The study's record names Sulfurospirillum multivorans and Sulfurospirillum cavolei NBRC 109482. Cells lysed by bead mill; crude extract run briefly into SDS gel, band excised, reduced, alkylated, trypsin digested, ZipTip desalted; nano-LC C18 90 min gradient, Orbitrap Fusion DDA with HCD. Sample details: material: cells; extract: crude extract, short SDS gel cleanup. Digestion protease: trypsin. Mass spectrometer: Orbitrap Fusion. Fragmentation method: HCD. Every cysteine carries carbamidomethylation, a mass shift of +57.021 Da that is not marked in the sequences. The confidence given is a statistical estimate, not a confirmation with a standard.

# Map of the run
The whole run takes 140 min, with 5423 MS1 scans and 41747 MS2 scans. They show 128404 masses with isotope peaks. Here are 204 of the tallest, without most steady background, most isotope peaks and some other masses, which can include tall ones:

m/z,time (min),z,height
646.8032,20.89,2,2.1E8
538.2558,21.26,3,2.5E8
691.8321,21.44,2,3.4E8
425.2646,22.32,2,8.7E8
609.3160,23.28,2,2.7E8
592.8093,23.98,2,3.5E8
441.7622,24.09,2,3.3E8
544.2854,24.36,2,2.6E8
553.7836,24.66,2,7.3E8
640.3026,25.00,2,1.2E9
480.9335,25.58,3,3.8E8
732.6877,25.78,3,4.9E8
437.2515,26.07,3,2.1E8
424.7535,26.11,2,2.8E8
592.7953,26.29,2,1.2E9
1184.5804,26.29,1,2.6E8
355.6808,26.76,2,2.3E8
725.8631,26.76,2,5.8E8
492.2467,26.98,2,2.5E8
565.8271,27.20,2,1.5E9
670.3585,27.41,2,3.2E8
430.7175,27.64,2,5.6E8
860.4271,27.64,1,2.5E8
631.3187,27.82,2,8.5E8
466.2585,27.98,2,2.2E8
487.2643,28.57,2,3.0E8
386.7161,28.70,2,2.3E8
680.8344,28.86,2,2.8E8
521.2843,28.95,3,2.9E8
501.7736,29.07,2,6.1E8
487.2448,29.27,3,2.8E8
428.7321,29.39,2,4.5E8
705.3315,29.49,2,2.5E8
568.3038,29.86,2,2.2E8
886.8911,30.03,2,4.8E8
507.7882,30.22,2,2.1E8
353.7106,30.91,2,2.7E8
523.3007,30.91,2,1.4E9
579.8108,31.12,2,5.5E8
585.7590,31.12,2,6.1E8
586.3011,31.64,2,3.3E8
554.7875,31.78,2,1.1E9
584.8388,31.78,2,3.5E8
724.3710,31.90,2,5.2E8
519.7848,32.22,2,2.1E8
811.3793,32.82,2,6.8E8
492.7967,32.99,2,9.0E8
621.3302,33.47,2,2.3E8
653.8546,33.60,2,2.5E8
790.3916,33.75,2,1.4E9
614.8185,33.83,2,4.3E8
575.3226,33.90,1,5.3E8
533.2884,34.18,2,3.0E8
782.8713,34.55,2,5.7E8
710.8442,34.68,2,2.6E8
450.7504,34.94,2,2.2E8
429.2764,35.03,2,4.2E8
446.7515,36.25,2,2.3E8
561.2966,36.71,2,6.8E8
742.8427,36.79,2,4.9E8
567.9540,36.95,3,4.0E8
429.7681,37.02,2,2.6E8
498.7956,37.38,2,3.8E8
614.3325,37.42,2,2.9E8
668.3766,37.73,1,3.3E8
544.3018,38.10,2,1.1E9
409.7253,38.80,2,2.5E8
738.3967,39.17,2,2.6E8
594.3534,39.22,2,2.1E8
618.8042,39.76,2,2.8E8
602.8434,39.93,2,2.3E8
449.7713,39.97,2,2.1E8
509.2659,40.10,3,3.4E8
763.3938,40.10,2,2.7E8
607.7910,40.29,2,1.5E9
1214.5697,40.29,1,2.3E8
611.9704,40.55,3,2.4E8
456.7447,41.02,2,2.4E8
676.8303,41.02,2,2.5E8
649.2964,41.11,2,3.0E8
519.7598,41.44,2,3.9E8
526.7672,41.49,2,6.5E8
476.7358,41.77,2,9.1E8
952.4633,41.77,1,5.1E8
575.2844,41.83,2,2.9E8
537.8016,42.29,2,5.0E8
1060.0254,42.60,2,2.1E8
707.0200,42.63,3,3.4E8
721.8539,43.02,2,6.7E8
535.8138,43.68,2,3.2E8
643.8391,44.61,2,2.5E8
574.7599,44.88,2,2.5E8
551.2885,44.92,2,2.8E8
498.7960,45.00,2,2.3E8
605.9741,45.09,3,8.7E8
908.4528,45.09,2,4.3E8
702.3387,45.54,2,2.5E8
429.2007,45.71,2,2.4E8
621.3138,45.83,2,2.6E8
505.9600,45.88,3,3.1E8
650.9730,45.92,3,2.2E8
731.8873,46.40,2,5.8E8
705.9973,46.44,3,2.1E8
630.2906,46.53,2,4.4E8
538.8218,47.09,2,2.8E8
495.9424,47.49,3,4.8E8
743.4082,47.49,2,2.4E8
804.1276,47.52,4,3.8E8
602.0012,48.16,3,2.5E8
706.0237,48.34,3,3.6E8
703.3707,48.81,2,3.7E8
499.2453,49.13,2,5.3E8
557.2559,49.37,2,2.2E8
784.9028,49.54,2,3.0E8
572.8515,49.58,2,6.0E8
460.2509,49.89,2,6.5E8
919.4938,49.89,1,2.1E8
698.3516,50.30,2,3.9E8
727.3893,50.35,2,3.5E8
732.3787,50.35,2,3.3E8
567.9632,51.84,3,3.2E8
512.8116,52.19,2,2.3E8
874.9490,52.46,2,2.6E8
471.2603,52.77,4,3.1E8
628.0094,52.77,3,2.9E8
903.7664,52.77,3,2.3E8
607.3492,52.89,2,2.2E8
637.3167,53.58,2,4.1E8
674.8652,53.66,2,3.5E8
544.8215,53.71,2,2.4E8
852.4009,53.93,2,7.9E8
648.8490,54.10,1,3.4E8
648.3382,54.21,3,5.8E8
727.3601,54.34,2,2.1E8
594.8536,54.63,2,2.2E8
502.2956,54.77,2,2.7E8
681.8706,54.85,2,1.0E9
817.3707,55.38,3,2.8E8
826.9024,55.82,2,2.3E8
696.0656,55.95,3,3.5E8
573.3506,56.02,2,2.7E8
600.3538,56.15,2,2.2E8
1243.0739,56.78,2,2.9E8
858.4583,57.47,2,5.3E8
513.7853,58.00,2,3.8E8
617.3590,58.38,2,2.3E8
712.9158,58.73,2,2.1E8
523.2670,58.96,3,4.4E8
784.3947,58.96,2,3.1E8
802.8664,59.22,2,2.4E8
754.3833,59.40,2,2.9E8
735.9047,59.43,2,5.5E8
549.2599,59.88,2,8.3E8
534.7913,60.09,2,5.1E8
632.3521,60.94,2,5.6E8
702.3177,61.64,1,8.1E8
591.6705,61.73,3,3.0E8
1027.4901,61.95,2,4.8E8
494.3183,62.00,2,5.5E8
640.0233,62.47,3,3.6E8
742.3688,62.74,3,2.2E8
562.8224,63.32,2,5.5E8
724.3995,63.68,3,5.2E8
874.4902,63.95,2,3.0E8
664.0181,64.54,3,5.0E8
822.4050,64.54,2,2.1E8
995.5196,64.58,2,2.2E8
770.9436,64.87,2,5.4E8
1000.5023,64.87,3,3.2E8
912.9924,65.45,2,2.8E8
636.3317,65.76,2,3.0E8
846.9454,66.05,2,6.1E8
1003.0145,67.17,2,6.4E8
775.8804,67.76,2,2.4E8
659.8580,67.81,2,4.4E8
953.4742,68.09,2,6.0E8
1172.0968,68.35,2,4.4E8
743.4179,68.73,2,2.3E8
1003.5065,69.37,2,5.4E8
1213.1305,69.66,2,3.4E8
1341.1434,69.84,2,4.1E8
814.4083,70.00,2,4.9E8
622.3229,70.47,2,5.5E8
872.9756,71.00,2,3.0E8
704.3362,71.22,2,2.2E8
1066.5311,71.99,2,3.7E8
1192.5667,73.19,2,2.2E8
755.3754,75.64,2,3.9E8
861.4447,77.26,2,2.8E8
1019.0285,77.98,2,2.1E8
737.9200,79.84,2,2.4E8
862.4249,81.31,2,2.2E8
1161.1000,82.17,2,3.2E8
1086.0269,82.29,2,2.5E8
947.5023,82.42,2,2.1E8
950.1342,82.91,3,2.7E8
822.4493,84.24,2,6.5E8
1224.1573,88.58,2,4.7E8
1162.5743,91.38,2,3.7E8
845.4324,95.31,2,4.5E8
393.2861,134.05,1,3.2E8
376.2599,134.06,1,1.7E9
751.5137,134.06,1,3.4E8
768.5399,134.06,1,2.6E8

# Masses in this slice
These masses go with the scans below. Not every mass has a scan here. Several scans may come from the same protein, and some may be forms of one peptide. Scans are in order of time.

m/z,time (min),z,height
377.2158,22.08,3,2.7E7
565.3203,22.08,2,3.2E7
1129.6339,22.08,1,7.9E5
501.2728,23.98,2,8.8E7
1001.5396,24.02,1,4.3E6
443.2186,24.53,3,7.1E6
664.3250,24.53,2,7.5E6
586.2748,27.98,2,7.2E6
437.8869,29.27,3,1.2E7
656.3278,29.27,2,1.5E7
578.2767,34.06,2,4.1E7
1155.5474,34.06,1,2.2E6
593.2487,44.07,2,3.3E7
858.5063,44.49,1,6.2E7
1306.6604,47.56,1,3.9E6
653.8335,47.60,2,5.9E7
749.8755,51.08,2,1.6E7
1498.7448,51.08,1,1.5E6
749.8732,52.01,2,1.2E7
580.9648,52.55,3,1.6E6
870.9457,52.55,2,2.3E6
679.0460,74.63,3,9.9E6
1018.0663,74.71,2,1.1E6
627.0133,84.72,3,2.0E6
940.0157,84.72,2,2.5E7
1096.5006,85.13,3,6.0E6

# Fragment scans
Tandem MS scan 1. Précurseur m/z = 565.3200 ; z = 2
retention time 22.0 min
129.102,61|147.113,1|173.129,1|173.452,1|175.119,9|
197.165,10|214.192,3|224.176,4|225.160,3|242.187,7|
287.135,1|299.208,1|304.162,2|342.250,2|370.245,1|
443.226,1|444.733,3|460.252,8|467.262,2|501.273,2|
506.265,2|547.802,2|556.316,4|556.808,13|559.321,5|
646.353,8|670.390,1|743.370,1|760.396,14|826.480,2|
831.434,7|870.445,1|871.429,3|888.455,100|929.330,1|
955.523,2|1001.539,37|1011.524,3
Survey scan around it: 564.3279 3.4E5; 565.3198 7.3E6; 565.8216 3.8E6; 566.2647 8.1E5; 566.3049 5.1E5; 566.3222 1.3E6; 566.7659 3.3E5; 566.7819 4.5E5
Fragment matches:
ion	m/z
y1	175.119
a2	214.192
b2-H2O	224.176
b2-NH3	225.160
b2	242.187
y2-NH3	287.135
b3	299.208
y2	304.162
a4	342.250
b4	370.245
y4-NH3	443.226
y9++	444.733
y4	460.252
b5-NH3	467.262
y10++	501.273
precursor-H2O++	556.316
precursor-NH3++	556.808
y5	559.321
y6	646.353
b7	670.390
y7-NH3	743.370
y7	760.396
b9	826.480
y8	831.434
y9-H2O	870.445
y9-NH3	871.429
y9	888.455
b10	955.523
y10	1001.539
Candidate sequences:
1) KIGANSVGVER (99%)
From: Large ribosomal subunit protein bL19 (rplS, A0AA86AN51)

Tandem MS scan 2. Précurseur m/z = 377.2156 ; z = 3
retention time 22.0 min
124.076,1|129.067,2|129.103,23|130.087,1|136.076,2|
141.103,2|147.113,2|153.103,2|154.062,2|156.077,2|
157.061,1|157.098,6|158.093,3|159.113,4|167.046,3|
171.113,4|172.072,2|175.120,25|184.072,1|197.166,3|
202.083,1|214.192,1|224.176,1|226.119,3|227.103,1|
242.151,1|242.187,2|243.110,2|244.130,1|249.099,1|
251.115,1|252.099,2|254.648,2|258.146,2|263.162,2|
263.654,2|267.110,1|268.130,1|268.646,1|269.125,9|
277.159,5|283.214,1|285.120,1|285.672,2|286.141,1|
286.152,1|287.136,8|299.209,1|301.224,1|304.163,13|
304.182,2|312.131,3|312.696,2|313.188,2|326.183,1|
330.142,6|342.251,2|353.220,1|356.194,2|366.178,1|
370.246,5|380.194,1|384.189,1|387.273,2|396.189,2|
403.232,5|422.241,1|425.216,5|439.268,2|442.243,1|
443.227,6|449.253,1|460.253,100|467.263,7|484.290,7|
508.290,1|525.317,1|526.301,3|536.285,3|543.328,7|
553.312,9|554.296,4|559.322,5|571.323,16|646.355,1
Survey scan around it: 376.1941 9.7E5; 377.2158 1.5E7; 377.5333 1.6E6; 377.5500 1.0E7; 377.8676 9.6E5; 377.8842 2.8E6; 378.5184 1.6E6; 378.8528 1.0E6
Same neutral mass as scan 1, at another charge and at about the same time. Recurring here: scan 1's b2, b3, b4, y1, y2, y4, y5 and y6.
Fragment matches:
ion	m/z
GA internal	129.067
VG-CO internal	129.103
b3-H2O++	141.103
VG internal	157.098
y1-NH3	158.093
IG internal	171.113
y1	175.120
NS-H2O internal	184.072
NS internal	202.083
a2	214.192
b2-H2O	224.176
SVG-H2O internal	226.119
IGA internal	242.151
b2	242.187
GAN internal	243.110
SVG internal	244.130
GVE-H2O internal	268.130
b6-H2O++	277.159
GVE internal	286.141
y2-H2O	286.152
y2-NH3	287.136
b3	299.209
y2	304.163
GANS internal	330.142
a4	342.251
b4-NH3	353.220
IGAN internal	356.194
b4	370.246
y3	403.232
y4-H2O	442.243
y4-NH3	443.227
y4	460.253
b5-NH3	467.263
b5	484.290
a6	543.328
b6-H2O	553.312
b6-NH3	554.296
y5	559.322
b6	571.323
y6	646.355
Candidate sequences:
1) KIGANSVGVER (99%)
From: Large ribosomal subunit protein bL19 (rplS, A0AA86AN51)

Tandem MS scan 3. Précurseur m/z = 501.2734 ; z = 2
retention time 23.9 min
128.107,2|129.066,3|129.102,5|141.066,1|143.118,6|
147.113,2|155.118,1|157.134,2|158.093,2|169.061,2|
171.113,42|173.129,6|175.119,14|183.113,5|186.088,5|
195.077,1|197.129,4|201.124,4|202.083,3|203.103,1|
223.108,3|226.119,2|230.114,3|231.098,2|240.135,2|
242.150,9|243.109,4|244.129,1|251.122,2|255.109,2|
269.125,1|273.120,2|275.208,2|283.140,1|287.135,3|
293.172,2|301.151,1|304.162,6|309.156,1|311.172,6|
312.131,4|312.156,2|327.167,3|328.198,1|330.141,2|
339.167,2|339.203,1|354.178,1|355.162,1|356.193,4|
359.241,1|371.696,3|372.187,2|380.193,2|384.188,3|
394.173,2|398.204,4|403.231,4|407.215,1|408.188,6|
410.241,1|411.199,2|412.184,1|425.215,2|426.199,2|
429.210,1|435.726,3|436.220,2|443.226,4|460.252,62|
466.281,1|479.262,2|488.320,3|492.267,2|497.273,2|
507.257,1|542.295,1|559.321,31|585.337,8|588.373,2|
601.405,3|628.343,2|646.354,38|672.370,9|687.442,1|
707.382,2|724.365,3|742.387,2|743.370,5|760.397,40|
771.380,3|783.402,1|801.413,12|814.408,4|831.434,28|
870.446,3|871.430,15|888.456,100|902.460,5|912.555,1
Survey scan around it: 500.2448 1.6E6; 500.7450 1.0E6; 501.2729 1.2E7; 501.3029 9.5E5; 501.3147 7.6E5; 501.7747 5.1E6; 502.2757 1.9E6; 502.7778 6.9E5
Relative to scan 2, the neutral mass is about 128.09 Da lighter. The peaks in common include scan 2's y1, y2, y3, y4, y5 and y6. Shifted by that mass: that scan's b3 to 171.113 (b2 here), b4 to 242.150 (b3 here), b5 to 356.193 (b4 here), b6 to 443.226 (b5 here).
Fragment matches:
ion	m/z
GA internal	129.066
a2	143.118
y1-NH3	158.093
b2	171.113
y1	175.119
AN internal	186.088
NS internal	202.083
SVG-H2O internal	226.119
b3	242.150
GAN internal	243.109
SVG internal	244.129
ANS-H2O internal	255.109
ANS internal	273.120
NSV-H2O internal	283.140
y2-NH3	287.135
NSV internal	301.151
y2	304.162
a4	328.198
GANS internal	330.141
b4-NH3	339.167
b4	356.193
y7-H2O++	371.696
y7-NH3++	372.187
y3	403.231
y8-H2O++	407.215
b5-H2O	425.215
b5-NH3	426.199
y9-H2O++	435.726
y9-NH3++	436.220
b5	443.226
y4	460.252
precursor-H2O++	492.267
b6	542.295
y5	559.321
y6-H2O	628.343
y6	646.354
y7-H2O	742.387
y7-NH3	743.370
y7	760.397
y8-NH3	814.408
y8	831.434
y9-H2O	870.446
y9-NH3	871.430
y9	888.456
Candidate sequences:
1) IGANSVGVER (99%)
From: Large ribosomal subunit protein bL19 (rplS, A0AA86AN51)

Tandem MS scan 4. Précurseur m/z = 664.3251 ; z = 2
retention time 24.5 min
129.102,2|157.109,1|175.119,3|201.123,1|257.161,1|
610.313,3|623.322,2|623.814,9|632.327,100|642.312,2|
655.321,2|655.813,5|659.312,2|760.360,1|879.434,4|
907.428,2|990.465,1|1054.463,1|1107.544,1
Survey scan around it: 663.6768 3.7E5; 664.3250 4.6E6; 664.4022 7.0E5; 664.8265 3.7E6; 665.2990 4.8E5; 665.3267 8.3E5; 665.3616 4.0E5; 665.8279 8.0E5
Fragment matches:
ion	m/z
y1-H2O	157.109
y1	175.119
y2-NH3	257.161
precursor-CH4SO++	632.327
precursor-H2O++	655.321
precursor-NH3++	655.813
b7	659.312
b8	760.360
a9	879.434
b9	907.428
b10-CH4SO	990.465
b10	1054.463
y11-CH4SO	1107.544
Candidate sequences:
1) RGTGTGETFM[+15.9949]VR (90%)
From: Large ribosomal subunit protein bL19 (rplS, A0AA86AN51)

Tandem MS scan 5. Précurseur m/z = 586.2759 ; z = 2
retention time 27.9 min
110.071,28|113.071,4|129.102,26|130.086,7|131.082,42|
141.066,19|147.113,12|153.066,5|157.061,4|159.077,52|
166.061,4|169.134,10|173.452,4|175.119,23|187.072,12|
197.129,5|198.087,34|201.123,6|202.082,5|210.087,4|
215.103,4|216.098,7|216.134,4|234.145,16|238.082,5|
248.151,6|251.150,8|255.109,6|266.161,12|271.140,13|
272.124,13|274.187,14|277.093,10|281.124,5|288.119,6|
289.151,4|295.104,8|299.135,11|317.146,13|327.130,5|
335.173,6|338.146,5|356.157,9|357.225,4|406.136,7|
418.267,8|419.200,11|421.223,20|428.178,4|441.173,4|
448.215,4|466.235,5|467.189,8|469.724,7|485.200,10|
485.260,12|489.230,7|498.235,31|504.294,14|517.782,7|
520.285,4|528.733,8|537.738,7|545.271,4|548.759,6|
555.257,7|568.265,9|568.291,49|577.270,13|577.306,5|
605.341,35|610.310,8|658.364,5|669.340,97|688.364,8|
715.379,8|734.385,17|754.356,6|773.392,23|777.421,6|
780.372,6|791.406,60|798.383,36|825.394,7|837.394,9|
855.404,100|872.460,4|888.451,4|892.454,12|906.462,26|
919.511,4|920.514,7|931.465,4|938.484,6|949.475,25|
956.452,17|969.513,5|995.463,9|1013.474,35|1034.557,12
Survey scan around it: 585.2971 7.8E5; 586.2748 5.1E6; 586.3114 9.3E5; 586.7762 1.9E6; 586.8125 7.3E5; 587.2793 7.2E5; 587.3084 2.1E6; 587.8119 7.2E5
Fragment matches:
ion	m/z
a2	131.082
b2-H2O	141.066
b2	159.077
y1	175.119
GE internal	187.072
b3-H2O	198.087
b3	216.098
y2	274.187
TGE internal	288.119
a4	289.151
b4-H2O	299.135
b4	317.146
y5++	335.173
b5-H2O	356.157
y3-CH4SO	357.225
y7-H2O++	419.200
y3	421.223
y8-H2O++	469.724
b6-H2O	485.200
y9-H2O++	498.235
y4-CH4SO	504.294
y10-H2O++	548.759
y4	568.291
precursor-H2O++	577.270
y5-CH4SO	605.341
y5	669.340
y6-CH4SO	734.385
y6-H2O	780.372
y7-CH4SO	791.406
y6	798.383
y7-H2O	837.394
y7	855.404
y8-CH4SO	892.454
y9-CH4SO	949.475
y8	956.452
y9-H2O	995.463
y9	1013.474
Candidate sequences:
1) GTGTGETFM[+15.9949]VR (99%)
From: Large ribosomal subunit protein bL19 (rplS, A0AA86AN51)

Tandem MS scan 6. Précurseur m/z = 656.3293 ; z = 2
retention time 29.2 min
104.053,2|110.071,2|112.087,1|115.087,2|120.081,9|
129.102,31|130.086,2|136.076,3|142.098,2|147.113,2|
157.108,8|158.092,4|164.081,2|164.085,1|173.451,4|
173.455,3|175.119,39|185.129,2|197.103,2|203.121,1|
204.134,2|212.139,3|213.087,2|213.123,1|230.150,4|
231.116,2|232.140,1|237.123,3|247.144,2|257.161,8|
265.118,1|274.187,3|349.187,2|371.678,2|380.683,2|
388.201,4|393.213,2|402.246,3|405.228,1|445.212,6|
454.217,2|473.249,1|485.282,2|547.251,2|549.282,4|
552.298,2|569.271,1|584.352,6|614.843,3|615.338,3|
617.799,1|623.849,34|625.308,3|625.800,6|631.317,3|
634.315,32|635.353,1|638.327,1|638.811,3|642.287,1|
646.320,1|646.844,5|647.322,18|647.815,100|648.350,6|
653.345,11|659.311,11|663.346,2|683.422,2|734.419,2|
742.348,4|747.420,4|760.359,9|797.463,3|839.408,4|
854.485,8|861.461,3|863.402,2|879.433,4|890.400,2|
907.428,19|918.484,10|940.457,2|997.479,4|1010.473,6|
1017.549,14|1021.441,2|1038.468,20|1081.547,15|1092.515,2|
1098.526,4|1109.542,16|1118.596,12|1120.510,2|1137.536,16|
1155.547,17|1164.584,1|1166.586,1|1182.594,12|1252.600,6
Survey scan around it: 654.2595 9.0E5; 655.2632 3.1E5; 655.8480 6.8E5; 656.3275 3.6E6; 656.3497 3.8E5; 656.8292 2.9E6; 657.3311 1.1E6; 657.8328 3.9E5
Against scan 4, this peptide measures about 15.99 Da lighter. The peaks in common include scan 4's b7, b8, b9 and y1. Shifted by that mass: scan 4's b10 to 1038.468.
Fragment matches:
ion	m/z
M immonium	104.053
R-NH3 immonium	112.087
F immonium	120.081
y1-H2O	157.108
y1-NH3	158.092
y1	175.119
b2-NH3	197.103
MV-CO internal	203.121
MV internal	231.116
y2-NH3	257.161
y2	274.187
b8-H2O++	371.678
b8++	380.683
y3-NH3	388.201
y3	405.228
b9-H2O++	445.212
b9++	454.217
b5	473.249
y4	552.298
b11++	569.271
a7	631.317
b7-NH3	642.287
precursor-H2O++	647.322
precursor-NH3++	647.815
y5	653.345
b7	659.311
b8-H2O	742.348
b8	760.359
y7	839.408
a9	879.433
b9-NH3	890.400
b9	907.428
y8	940.457
y9	997.479
a10	1010.473
b10-NH3	1021.441
b10	1038.468
y10	1098.526
a11	1109.542
b11-NH3	1120.510
b11	1137.536
y11	1155.547
Candidate sequences:
1) RGTGTGETFMVR (99%)
From: Large ribosomal subunit protein bL19 (rplS, A0AA86AN51)
Probable second peptide in the scan: KTYGNVVM[+15.9949]GGLR, charge 2, m/z 655.85; its peaks: b2 230.150, b3 393.213, y4 402.246, y5 549.282, y6 648.350, b6 663.346, y7 747.420, y8 861.461, y9 918.484, y10 1081.547, y11 1182.594

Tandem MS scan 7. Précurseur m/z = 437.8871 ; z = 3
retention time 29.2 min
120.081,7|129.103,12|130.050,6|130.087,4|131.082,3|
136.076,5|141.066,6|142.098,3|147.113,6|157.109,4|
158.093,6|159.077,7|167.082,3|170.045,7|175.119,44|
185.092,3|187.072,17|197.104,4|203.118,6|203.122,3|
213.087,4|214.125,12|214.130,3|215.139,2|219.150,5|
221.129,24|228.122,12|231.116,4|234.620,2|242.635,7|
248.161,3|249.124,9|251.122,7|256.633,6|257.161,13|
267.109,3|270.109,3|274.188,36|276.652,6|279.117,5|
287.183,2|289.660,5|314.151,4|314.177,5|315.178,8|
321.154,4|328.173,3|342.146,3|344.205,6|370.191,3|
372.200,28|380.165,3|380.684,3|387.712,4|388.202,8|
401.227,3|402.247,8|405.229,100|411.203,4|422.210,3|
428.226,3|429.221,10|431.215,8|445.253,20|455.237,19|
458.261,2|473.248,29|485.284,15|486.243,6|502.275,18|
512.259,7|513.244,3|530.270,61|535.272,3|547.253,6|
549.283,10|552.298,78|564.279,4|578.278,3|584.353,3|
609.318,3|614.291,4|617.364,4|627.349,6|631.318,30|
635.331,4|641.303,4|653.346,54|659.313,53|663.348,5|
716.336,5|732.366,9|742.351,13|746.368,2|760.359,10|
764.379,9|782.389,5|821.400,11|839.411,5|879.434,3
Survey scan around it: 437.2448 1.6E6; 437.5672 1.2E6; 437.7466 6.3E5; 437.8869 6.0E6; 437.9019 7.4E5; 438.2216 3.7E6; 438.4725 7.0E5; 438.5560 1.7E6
Same neutral mass as scan 6, in a different charge state and at about the same time. Shared peaks include that scan's b8, b8++, y1, y2, y3, y4, y5 and y7.
Fragment matches:
ion	m/z
F immonium	120.081
GT-CO internal	131.082
GT-H2O internal	141.066
y1-H2O	157.109
b3++	158.093
GT internal	159.077
y1	175.119
GE internal	187.072
b2-NH3	197.104
y3++	203.118
MV-CO internal	203.122
b2	214.130
TF-CO internal	221.129
b5-H2O++	228.122
MV internal	231.116
TF internal	249.124
FM-CO internal	251.122
b6-H2O++	256.633
y2-NH3	257.161
y2	274.188
y4++	276.652
FM internal	279.117
a3	287.183
b3	315.178
b7-H2O++	321.154
a4	344.205
b4	372.200
TFM internal	380.165
b8++	380.684
y3-NH3	388.202
y3	405.229
y7-H2O++	411.203
a5	445.253
b5-H2O	455.237
b5	473.248
a6	502.275
b6-H2O	512.259
b6-NH3	513.244
b6	530.270
y4-NH3	535.272
y4	552.298
y11++	578.278
a7	631.318
y5-H2O	635.331
b7-H2O	641.303
y5	653.346
b7	659.313
a8	732.366
b8-H2O	742.351
b8	760.359
y6-H2O	764.379
y6	782.389
y7-H2O	821.400
y7	839.411
Candidate sequences:
1) RGTGTGETFMVR (99%)
From: Large ribosomal subunit protein bL19 (rplS, A0AA86AN51)

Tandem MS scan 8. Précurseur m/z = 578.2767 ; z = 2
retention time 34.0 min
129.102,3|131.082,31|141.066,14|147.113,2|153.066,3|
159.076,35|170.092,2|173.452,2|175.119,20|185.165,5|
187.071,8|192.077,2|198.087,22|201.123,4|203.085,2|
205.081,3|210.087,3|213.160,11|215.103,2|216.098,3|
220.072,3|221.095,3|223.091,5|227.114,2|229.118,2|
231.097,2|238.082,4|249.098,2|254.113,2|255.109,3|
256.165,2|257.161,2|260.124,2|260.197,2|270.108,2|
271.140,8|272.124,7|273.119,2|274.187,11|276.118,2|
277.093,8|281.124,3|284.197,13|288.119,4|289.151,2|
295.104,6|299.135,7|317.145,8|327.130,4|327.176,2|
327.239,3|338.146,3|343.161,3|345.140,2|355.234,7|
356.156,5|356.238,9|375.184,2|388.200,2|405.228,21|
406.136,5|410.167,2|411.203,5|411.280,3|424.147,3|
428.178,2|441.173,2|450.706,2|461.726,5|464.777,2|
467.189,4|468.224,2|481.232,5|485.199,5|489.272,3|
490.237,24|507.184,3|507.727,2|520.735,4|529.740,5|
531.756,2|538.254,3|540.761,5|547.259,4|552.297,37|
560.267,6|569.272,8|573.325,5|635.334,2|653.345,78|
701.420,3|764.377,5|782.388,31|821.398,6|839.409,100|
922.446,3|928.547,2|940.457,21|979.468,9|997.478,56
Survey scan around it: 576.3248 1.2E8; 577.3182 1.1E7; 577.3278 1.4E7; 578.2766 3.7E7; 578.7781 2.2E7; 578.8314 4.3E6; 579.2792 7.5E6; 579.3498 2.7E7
Relative to scan 5, this peptide measures about 16.00 Da lighter. Recurring here: scan 5's b2, b3, b4, y1 and y2. Shifted by that mass, divided by the ion's charge: that scan's y3 to 405.228, y4 to 552.297, y5 to 653.345, y5++ to 327.176, y6 to 782.388.
Fragment matches:
ion	m/z
a2	131.082
b2-H2O	141.066
b2	159.076
y1	175.119
GE internal	187.071
b3-H2O	198.087
b3	216.098
ET internal	231.097
y2-NH3	257.161
TGT internal	260.124
TGE-H2O internal	270.108
y2	274.187
TGE internal	288.119
a4	289.151
b4-H2O	299.135
b4	317.145
y5++	327.176
GTGE internal	345.140
b5-H2O	356.156
y3-NH3	388.200
y3	405.228
y7-H2O++	411.203
y8-H2O++	461.726
b6-H2O	485.199
y9-H2O++	490.237
y10-H2O++	540.761
y4	552.297
precursor-H2O++	569.272
y5-H2O	635.334
y5	653.345
y6-H2O	764.377
y6	782.388
y7-H2O	821.398
y7	839.409
y8-H2O	922.446
y8	940.457
y9-H2O	979.468
y9	997.478
Candidate sequences:
1) GTGTGETFMVR (99%)
From: Large ribosomal subunit protein bL19 (rplS, A0AA86AN51)

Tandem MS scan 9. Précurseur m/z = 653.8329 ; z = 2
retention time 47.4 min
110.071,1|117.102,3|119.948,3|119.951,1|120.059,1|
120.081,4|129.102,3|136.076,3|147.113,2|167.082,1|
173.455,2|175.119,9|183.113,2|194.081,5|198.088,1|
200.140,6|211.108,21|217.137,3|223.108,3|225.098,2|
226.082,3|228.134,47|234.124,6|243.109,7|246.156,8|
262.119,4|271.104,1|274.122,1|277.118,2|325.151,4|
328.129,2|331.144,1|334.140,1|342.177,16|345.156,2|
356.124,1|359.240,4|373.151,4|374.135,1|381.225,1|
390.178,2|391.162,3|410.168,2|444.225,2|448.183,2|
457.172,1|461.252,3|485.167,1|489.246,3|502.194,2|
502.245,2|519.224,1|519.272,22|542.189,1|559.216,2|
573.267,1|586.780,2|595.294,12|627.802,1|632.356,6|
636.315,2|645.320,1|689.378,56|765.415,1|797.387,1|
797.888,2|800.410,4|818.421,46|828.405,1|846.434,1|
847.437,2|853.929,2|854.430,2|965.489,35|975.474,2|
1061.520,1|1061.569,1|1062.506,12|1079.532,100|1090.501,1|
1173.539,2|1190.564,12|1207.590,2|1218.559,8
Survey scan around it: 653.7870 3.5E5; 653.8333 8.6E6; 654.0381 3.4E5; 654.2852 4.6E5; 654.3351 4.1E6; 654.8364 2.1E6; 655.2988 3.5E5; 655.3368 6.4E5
Fragment matches:
ion	m/z
F immonium	120.081
y1	175.119
a2	200.140
b2-NH3	211.108
b2	228.134
NF-CO internal	234.124
QN internal	243.109
y2	246.156
NF internal	262.119
IC internal	274.122
FE internal	277.118
b3-NH3	325.151
GIC internal	331.144
FEG internal	334.140
b3	342.177
y3	359.240
NFE-H2O internal	373.151
QNF internal	390.178
NFE internal	391.162
GICI internal	444.225
NFEG internal	448.183
a4	461.252
b4	489.246
y4-NH3	502.245
QNFE internal	519.224
y4	519.272
y10-H2O++	595.294
y5	632.356
precursor-NH3++	645.320
y6	689.378
y7-H2O	800.410
y7	818.421
y8	965.489
y9-NH3	1062.506
y9	1079.532
y10-NH3	1190.564
y10	1207.590
Candidate sequences:
1) VQNFEGICIAR (99%)
From: Large ribosomal subunit protein bL19 (rplS, A0AA86AN51)

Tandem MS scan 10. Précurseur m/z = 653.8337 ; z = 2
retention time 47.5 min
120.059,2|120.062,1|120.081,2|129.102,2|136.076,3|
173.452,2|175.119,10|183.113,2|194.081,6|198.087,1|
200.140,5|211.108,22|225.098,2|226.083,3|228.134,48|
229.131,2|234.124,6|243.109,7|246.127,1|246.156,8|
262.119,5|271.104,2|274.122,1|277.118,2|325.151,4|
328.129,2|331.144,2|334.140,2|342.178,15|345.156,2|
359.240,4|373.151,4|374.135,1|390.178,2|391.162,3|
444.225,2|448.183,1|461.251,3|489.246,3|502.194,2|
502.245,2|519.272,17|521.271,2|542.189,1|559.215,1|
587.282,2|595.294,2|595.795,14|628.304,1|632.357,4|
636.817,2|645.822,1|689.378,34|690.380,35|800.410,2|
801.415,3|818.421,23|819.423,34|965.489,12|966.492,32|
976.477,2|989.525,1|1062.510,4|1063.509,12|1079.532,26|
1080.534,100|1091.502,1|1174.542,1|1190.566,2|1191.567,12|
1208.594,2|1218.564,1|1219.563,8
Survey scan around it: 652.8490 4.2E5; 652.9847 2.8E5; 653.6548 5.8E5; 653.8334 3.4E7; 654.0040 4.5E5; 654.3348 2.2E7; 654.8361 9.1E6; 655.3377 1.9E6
Same precursor as scan 9 and at about the same time. The peaks in common include scan 9's y2, y3, y4, y5, y6, y7, y8 and y9.
Fragment matches:
ion	m/z
F immonium	120.081
y1	175.119
a2	200.140
b2-NH3	211.108
b2	228.134
y2-NH3	229.131
NF-CO internal	234.124
QN internal	243.109
IC-CO internal	246.127
y2	246.156
NF internal	262.119
IC internal	274.122
FE internal	277.118
b3-NH3	325.151
GIC internal	331.144
FEG internal	334.140
b3	342.178
y3	359.240
NFE-H2O internal	373.151
QNF internal	390.178
NFE internal	391.162
GICI internal	444.225
NFEG internal	448.183
a4	461.251
b4	489.246
y4-NH3	502.245
y4	519.272
y10-H2O++	595.294
y5	632.357
y6	689.378
y7-H2O	800.410
y7	818.421
y8	965.489
y9-NH3	1062.510
y9	1079.532
y10-NH3	1190.566
Candidate sequences:
1) VQNFEGICIAR (99%)
From: Large ribosomal subunit protein bL19 (rplS, A0AA86AN51)

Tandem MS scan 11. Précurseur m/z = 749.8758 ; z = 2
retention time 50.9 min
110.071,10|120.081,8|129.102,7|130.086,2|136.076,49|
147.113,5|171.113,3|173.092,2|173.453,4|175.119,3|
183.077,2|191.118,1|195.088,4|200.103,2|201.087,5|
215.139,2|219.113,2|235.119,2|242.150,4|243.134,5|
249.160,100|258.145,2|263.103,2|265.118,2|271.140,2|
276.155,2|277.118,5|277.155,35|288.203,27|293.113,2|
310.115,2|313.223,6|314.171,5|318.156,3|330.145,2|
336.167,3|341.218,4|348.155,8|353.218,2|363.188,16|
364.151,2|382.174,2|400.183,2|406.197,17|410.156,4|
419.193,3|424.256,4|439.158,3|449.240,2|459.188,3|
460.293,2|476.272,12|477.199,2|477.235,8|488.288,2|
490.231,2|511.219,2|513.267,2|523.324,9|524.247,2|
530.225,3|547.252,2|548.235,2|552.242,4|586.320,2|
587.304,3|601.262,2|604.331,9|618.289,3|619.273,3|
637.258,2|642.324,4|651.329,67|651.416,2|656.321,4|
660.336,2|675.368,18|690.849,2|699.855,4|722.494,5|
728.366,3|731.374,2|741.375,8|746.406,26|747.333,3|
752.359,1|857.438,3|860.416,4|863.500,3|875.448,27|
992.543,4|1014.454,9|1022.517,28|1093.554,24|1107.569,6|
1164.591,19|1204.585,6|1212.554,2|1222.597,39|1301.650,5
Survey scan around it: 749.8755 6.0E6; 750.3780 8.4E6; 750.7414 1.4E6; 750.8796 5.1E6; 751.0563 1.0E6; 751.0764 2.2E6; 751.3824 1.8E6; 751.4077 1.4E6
Fragment matches:
ion	m/z
F immonium	120.081
y1-H2O	129.102
y1-NH3	130.086
Y immonium	136.076
y1	147.113
EA-CO internal	173.092
EA-H2O internal	183.077
AF-CO internal	191.118
AQ internal	200.103
EA internal	201.087
IE-CO internal	215.139
AF internal	219.113
QI internal	242.150
IE internal	243.134
a2	249.160
y2-H2O	258.145
AAQ internal	271.140
y2	276.155
FE internal	277.118
b2	277.155
IEA internal	314.171
EAF-H2O internal	330.145
EAF internal	348.155
y3	363.188
EAAQ internal	400.183
b3	406.197
AFEA internal	419.193
a4	449.240
y4	476.272
EAFE internal	477.199
b4	477.235
y5-H2O	586.320
y5-NH3	587.304
y5	604.331
y6	675.368
y7	746.406
y8-H2O	857.438
y8	875.448
y9	1022.517
y10	1093.554
y11-H2O	1204.585
y11	1222.597
Candidate sequences:
1) YIEAFEAAQISEK (99%)
From: Large ribosomal subunit protein bL19 (rplS, A0AA86AN51)

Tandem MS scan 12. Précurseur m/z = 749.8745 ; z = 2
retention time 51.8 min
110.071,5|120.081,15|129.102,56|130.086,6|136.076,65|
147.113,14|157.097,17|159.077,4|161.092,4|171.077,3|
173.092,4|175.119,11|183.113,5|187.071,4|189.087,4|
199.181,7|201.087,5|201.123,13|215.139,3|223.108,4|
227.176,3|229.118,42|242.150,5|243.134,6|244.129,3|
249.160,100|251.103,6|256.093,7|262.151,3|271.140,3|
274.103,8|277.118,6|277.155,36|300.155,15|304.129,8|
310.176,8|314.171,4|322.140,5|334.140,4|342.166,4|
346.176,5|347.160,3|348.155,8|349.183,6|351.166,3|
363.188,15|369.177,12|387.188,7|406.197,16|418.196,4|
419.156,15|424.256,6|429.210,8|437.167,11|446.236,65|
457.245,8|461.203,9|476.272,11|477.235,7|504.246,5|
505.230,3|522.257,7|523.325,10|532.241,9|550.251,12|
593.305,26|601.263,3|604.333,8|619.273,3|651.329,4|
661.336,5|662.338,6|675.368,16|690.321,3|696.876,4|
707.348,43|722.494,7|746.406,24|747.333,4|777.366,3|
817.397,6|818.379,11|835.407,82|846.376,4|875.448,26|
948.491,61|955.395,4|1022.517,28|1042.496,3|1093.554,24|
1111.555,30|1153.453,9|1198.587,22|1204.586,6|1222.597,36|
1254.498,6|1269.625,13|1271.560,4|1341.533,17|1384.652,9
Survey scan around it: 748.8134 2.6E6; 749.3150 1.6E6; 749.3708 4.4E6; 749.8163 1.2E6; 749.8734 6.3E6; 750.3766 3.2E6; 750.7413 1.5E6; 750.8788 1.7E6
Same precursor as scan 11. Shared peaks include scan 11's y4, y5, y6, y7, y8, y9, y10 and y11.
Fragment matches:
ion	m/z
F immonium	120.081
y1-H2O	129.102
y1-NH3	130.086
Y immonium	136.076
y1	147.113
a2	249.160
AAQ internal	271.140
b2	277.155
IEA internal	314.171
EAF internal	348.155
y3	363.188
b3	406.197
y4	476.272
b4	477.235
y5	604.333
y6	675.368
y7	746.406
y8	875.448
y9	1022.517
y10	1093.554
y11-H2O	1204.586
y11	1222.597
Candidate sequences:
1) YIEAFEAAQISEK (99%)
From: Large ribosomal subunit protein bL19 (rplS, A0AA86AN51)
Probable second peptide in the scan: IDASYIQNFPSSR, charge 2, m/z 749.37; its peaks: y1 175.119, b2 229.118, y2 262.151, b3 300.155, y3 349.183, b4 387.188, y4 446.236, b5 550.251, y5 593.305, y6 707.348, y7 835.407, y8 948.491, y9 1111.555, y10 1198.587, y11 1269.625, y12 1384.652

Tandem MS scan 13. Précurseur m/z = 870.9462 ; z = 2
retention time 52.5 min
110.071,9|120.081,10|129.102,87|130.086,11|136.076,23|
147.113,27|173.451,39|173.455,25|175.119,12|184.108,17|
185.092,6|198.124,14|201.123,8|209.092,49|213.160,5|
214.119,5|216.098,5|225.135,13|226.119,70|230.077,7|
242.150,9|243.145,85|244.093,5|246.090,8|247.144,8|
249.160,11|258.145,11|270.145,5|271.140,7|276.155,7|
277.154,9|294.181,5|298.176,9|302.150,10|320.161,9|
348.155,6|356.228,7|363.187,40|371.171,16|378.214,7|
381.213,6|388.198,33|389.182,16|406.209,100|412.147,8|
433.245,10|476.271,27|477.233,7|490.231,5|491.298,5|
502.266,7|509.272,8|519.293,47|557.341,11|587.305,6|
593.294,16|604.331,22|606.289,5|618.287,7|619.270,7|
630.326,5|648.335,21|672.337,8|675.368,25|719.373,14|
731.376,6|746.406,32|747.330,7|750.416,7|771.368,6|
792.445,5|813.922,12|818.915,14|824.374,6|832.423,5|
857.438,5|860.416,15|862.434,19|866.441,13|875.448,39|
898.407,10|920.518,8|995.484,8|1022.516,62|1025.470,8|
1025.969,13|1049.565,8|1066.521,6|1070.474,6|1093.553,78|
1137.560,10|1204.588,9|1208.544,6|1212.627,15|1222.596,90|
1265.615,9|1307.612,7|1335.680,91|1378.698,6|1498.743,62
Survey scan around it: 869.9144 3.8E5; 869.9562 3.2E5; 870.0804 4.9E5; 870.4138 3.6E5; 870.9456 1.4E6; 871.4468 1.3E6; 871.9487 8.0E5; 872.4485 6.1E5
Compared with scan 11, the neutral mass is about 242.14 Da heavier. Shared peaks include scan 11's y4, y5, y6, y7, y8, y9, y10 and y11. Shifted by that mass: that scan's b2 to 519.293 (b4 here), b3 to 648.335 (b5 here), b4 to 719.373 (b6 here).
Fragment matches:
ion	m/z
F immonium	120.081
y1-H2O	129.102
y1-NH3	130.086
Y immonium	136.076
y1	147.113
IS internal	201.123
b2-H2O	225.135
b2-NH3	226.119
QI internal	242.150
b2	243.145
YI-CO internal	249.160
y2-H2O	258.145
AAQ internal	271.140
y2	276.155
YI internal	277.154
EAF internal	348.155
y3	363.187
a3	378.214
b3-H2O	388.198
b3-NH3	389.182
b3	406.209
y4	476.271
YIEA internal	477.233
a4	491.298
b4-NH3	502.266
b4	519.293
y5-NH3	587.305
y5	604.331
b5-H2O	630.326
b5	648.335
y6	675.368
b6	719.373
y7	746.406
y14++	813.922
y8-H2O	857.438
precursor-NH3++	862.434
b7	866.441
y8	875.448
b8	995.484
y9	1022.516
b9	1066.521
y10	1093.553
b10	1137.560
y11-H2O	1204.588
y11	1222.596
b11	1265.615
y12	1335.680
b12	1378.698
y13	1498.743
Candidate sequences:
1) NKYIEAFEAAQISEK (99%)
From: Large ribosomal subunit protein bL19 (rplS, A0AA86AN51)

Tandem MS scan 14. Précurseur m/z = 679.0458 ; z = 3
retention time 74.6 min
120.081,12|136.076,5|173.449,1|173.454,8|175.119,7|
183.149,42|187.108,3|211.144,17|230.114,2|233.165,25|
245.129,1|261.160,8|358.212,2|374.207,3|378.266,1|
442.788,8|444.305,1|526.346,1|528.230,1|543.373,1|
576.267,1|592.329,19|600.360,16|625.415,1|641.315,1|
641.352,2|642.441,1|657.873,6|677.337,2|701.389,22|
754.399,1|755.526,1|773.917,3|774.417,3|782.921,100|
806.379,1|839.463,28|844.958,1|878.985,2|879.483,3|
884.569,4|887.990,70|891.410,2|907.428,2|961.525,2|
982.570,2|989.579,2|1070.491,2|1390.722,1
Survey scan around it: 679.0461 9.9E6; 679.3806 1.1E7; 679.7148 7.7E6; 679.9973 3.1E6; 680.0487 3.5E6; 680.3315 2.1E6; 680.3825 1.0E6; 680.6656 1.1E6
Fragment matches:
ion	m/z
F immonium	120.081
Y immonium	136.076
y1	175.119
PI-CO internal	183.149
PI internal	211.144
a2	233.165
FP internal	245.129
b2	261.160
b3	358.212
PIY internal	374.207
y6++	378.266
y7++	442.788
y3	444.305
y4-NH3	526.346
y4	543.373
PIYSD internal	576.267
y15+++	592.329
y10++	600.360
y5-NH3	625.415
y16+++	641.352
y5	642.441
y11++	657.873
y12++	701.389
y6	755.526
y13-H2O++	773.917
y13-H2O++ isotope	774.417
y13++	782.921
y14++	839.463
y15-H2O++	878.985
y15-NH3++	879.483
y7	884.569
y15++	887.990
y16++	961.525
y8-NH3	982.570
Candidate sequences:
1) IFPIYSDSIDEIVVLRR (99%)
From: Large ribosomal subunit protein bL19 (rplS, A0AA86AN51)

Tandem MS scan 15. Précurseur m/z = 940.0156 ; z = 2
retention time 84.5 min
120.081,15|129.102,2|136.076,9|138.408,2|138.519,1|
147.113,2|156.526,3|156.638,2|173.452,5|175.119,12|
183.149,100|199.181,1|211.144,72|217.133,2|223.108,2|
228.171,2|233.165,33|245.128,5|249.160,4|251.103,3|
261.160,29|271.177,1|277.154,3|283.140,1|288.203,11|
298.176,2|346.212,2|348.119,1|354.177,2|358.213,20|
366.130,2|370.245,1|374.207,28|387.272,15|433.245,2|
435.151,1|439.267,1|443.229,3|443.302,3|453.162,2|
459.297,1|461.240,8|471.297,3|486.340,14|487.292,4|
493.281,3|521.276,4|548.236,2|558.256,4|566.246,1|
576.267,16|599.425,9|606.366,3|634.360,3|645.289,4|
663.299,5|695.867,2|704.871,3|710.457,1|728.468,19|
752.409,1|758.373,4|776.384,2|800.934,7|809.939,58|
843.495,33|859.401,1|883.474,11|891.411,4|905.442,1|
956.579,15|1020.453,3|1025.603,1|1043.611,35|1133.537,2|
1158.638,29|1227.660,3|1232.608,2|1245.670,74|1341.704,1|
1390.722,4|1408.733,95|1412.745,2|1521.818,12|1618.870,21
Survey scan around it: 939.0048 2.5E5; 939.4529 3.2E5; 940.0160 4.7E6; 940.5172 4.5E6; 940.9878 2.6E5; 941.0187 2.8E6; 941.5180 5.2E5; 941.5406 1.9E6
Relative to scan 14, this peptide measures about 156.10 Da lighter. The peaks in common include scan 14's b2, b3 and y1. Shifted by that mass: scan 14's y3 to 288.203 (y2 here), y4 to 387.272 (y3 here), y5 to 486.340 (y4 here), y6 to 599.425 (y5 here), y7 to 728.468 (y6 here).
Fragment matches:
ion	m/z
F immonium	120.081
Y immonium	136.076
y1	175.119
PI-CO internal	183.149
PI internal	211.144
FP-CO internal	217.133
YS-CO internal	223.108
a2	233.165
FP internal	245.128
IY-CO internal	249.160
YS internal	251.103
b2	261.160
y2-NH3	271.177
IY internal	277.154
y2	288.203
YSD-H2O internal	348.119
b3	358.213
YSD internal	366.130
y3-NH3	370.245
PIY internal	374.207
y3	387.272
a4	443.302
YSDS internal	453.162
PIYS internal	461.240
b4	471.297
y4	486.340
FPIY internal	521.276
PIYSD internal	576.267
y5	599.425
a5	606.366
b5	634.360
PIYSDS internal	663.299
y12-H2O++	695.867
y12++	704.871
y6-H2O	710.457
y6	728.468
y13-H2O++	752.409
y14-H2O++	800.934
y14++	809.939
y7	843.495
y15++	883.474
b8-H2O	905.442
y8	956.579
y9-H2O	1025.603
y9	1043.611
y10	1158.638
y11-H2O	1227.660
y11	1245.670
y12-H2O	1390.722
y12	1408.733
y13	1521.818
y14	1618.870
Candidate sequences:
1) IFPIYSDSIDEIVVLR (99%)
From: Large ribosomal subunit protein bL19 (rplS, A0AA86AN51)

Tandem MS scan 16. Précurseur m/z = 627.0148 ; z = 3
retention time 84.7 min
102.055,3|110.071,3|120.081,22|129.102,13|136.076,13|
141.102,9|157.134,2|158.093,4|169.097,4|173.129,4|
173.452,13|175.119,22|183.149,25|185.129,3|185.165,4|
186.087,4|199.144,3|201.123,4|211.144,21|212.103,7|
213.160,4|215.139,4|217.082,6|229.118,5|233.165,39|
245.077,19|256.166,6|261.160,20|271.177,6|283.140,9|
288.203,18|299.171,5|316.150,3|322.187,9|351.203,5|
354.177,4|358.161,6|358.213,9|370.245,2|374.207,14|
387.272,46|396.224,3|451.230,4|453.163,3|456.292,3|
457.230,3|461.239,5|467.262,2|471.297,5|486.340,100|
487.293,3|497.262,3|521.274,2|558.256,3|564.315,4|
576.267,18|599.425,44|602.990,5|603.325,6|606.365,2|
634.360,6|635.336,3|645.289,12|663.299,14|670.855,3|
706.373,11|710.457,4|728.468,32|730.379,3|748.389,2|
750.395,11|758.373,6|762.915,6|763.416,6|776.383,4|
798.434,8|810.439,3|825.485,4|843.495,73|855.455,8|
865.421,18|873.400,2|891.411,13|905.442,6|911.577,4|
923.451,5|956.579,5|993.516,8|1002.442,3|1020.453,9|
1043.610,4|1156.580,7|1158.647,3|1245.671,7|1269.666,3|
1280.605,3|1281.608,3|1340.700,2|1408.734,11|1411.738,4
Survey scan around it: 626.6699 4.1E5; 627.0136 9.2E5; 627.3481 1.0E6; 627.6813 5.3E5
Same neutral mass as scan 15, at another charge and at about the same time. Recurring here: that scan's y5, y6, y7, y8, y9, y10, y11 and y12.
Fragment matches:
ion	m/z
E immonium	102.055
F immonium	120.081
Y immonium	136.076
y1-NH3	158.093
SI-CO internal	173.129
y1	175.119
PI-CO internal	183.149
IV-CO internal	185.165
VV internal	199.144
SI internal	201.123
PI internal	211.144
IV internal	213.160
DE-CO internal	217.082
ID internal	229.118
a2	233.165
DE internal	245.077
b2	261.160
y2-NH3	271.177
y2	288.203
DSI internal	316.150
IDE internal	358.161
b3	358.213
y3-NH3	370.245
PIY internal	374.207
y3	387.272
YSDS internal	453.163
DEIV internal	457.230
PIYS internal	461.239
b4	471.297
y4	486.340
FPIY internal	521.274
PIYSD internal	576.267
y5	599.425
a5	606.365
b5	634.360
PIYSDS internal	663.299
y6-H2O	710.457
y6	728.468
y7-H2O	825.485
y7	843.495
b8-H2O	905.442
b8	923.451
y8	956.579
y9	1043.610
y10	1158.647
y11	1245.671
b11	1280.605
b11 isotope	1281.608
y12	1408.734
Candidate sequences:
1) IFPIYSDSIDEIVVLR (99%)
From: Large ribosomal subunit protein bL19 (rplS, A0AA86AN51)
Probable second peptide in the scan: APNAIAALYKDWLEFR, charge 3, m/z 626.67; its peaks: b2 169.097, b3 283.140, y2 322.187, b4 354.177, y3 451.230, b5 467.262, y4 564.315, y5 750.395, y6 865.421, y7 993.516, y8 1156.580, y9 1269.666, y10 1340.700, y11 1411.738

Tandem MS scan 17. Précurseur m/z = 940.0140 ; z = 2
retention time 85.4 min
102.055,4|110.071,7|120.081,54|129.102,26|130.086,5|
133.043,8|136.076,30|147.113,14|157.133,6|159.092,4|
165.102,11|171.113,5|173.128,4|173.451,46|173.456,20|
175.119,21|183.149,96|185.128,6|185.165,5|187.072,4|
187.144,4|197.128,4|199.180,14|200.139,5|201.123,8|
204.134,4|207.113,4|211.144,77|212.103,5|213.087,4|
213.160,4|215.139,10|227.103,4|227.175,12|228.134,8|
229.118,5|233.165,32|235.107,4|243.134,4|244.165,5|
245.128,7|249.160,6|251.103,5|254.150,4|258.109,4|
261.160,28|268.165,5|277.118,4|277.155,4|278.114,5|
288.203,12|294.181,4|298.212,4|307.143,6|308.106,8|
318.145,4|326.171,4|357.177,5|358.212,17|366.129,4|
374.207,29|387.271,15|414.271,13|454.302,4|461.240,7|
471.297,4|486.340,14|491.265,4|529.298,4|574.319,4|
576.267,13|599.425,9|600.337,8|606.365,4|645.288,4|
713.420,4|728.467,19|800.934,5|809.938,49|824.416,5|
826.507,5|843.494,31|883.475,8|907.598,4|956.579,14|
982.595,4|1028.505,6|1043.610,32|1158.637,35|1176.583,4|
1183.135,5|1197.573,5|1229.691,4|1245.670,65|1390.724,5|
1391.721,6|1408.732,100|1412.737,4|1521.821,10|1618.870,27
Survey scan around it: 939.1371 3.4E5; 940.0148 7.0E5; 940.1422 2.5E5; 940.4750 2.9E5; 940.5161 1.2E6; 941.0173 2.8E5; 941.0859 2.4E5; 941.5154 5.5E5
Same precursor as scan 15. The peaks in common include scan 15's y9, y10, y11, y12, y13, y14, y14++ and y15++.
Fragment matches:
ion	m/z
E immonium	102.055
F immonium	120.081
Y immonium	136.076
SI-CO internal	173.128
y1	175.119
PI-CO internal	183.149
IV-CO internal	185.165
SI internal	201.123
PI internal	211.144
IV internal	213.160
EI-CO internal	215.139
ID internal	229.118
a2	233.165
EI internal	243.134
FP internal	245.128
IY-CO internal	249.160
YS internal	251.103
b2	261.160
IY internal	277.155
y2	288.203
b3	358.212
YSD internal	366.129
PIY internal	374.207
y3	387.271
PIYS internal	461.240
b4	471.297
y4	486.340
PIYSD internal	576.267
y5	599.425
y6	728.467
y14-H2O++	800.934
y14++	809.938
y7	843.494
y15++	883.475
y8	956.579
y9	1043.610
y10	1158.637
y11	1245.670
y12-H2O	1390.724
y12-H2O isotope	1391.721
y12	1408.732
y13	1521.821
y14	1618.870
Candidate sequences:
1) IFPIYSDSIDEIVVLR (99%)
From: Large ribosomal subunit protein bL19 (rplS, A0AA86AN51)

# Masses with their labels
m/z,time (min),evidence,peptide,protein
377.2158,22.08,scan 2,KIGANSVGVER,rplS
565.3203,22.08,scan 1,KIGANSVGVER,rplS
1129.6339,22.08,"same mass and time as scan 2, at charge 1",KIGANSVGVER,rplS
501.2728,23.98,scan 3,IGANSVGVER,rplS
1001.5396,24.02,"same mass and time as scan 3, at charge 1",IGANSVGVER,rplS
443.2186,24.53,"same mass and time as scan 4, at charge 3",RGTGTGETFM[+15.9949]VR,rplS
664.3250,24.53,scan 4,RGTGTGETFM[+15.9949]VR,rplS
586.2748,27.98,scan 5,GTGTGETFM[+15.9949]VR,rplS
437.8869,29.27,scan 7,RGTGTGETFMVR,rplS
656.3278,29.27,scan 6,RGTGTGETFMVR,rplS
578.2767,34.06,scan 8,GTGTGETFMVR,rplS
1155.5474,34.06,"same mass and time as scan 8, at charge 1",GTGTGETFMVR,rplS
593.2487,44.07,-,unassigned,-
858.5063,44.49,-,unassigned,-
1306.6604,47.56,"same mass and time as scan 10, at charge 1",VQNFEGICIAR,rplS
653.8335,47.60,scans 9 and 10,VQNFEGICIAR,rplS
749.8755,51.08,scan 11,YIEAFEAAQISEK,rplS
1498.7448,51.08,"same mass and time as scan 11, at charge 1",YIEAFEAAQISEK,rplS
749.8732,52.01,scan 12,YIEAFEAAQISEK,rplS
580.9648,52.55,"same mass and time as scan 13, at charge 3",NKYIEAFEAAQISEK,rplS
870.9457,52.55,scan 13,NKYIEAFEAAQISEK,rplS
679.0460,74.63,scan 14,IFPIYSDSIDEIVVLRR,rplS
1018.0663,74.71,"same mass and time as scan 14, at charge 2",IFPIYSDSIDEIVVLRR,rplS
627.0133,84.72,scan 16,IFPIYSDSIDEIVVLR,rplS
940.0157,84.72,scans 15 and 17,IFPIYSDSIDEIVVLR,rplS
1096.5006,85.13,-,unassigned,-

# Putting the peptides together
- Scans 1, 2, 3, 4, 5, 6, 7, 8, 9, 10, 11, 12, 13, 14, 15, 16 and 17: 9 peptides of Large ribosomal subunit protein bL19 (rplS, A0AA86AN51). These scans cover residues 3-17 and 42-92 of its 118 residues.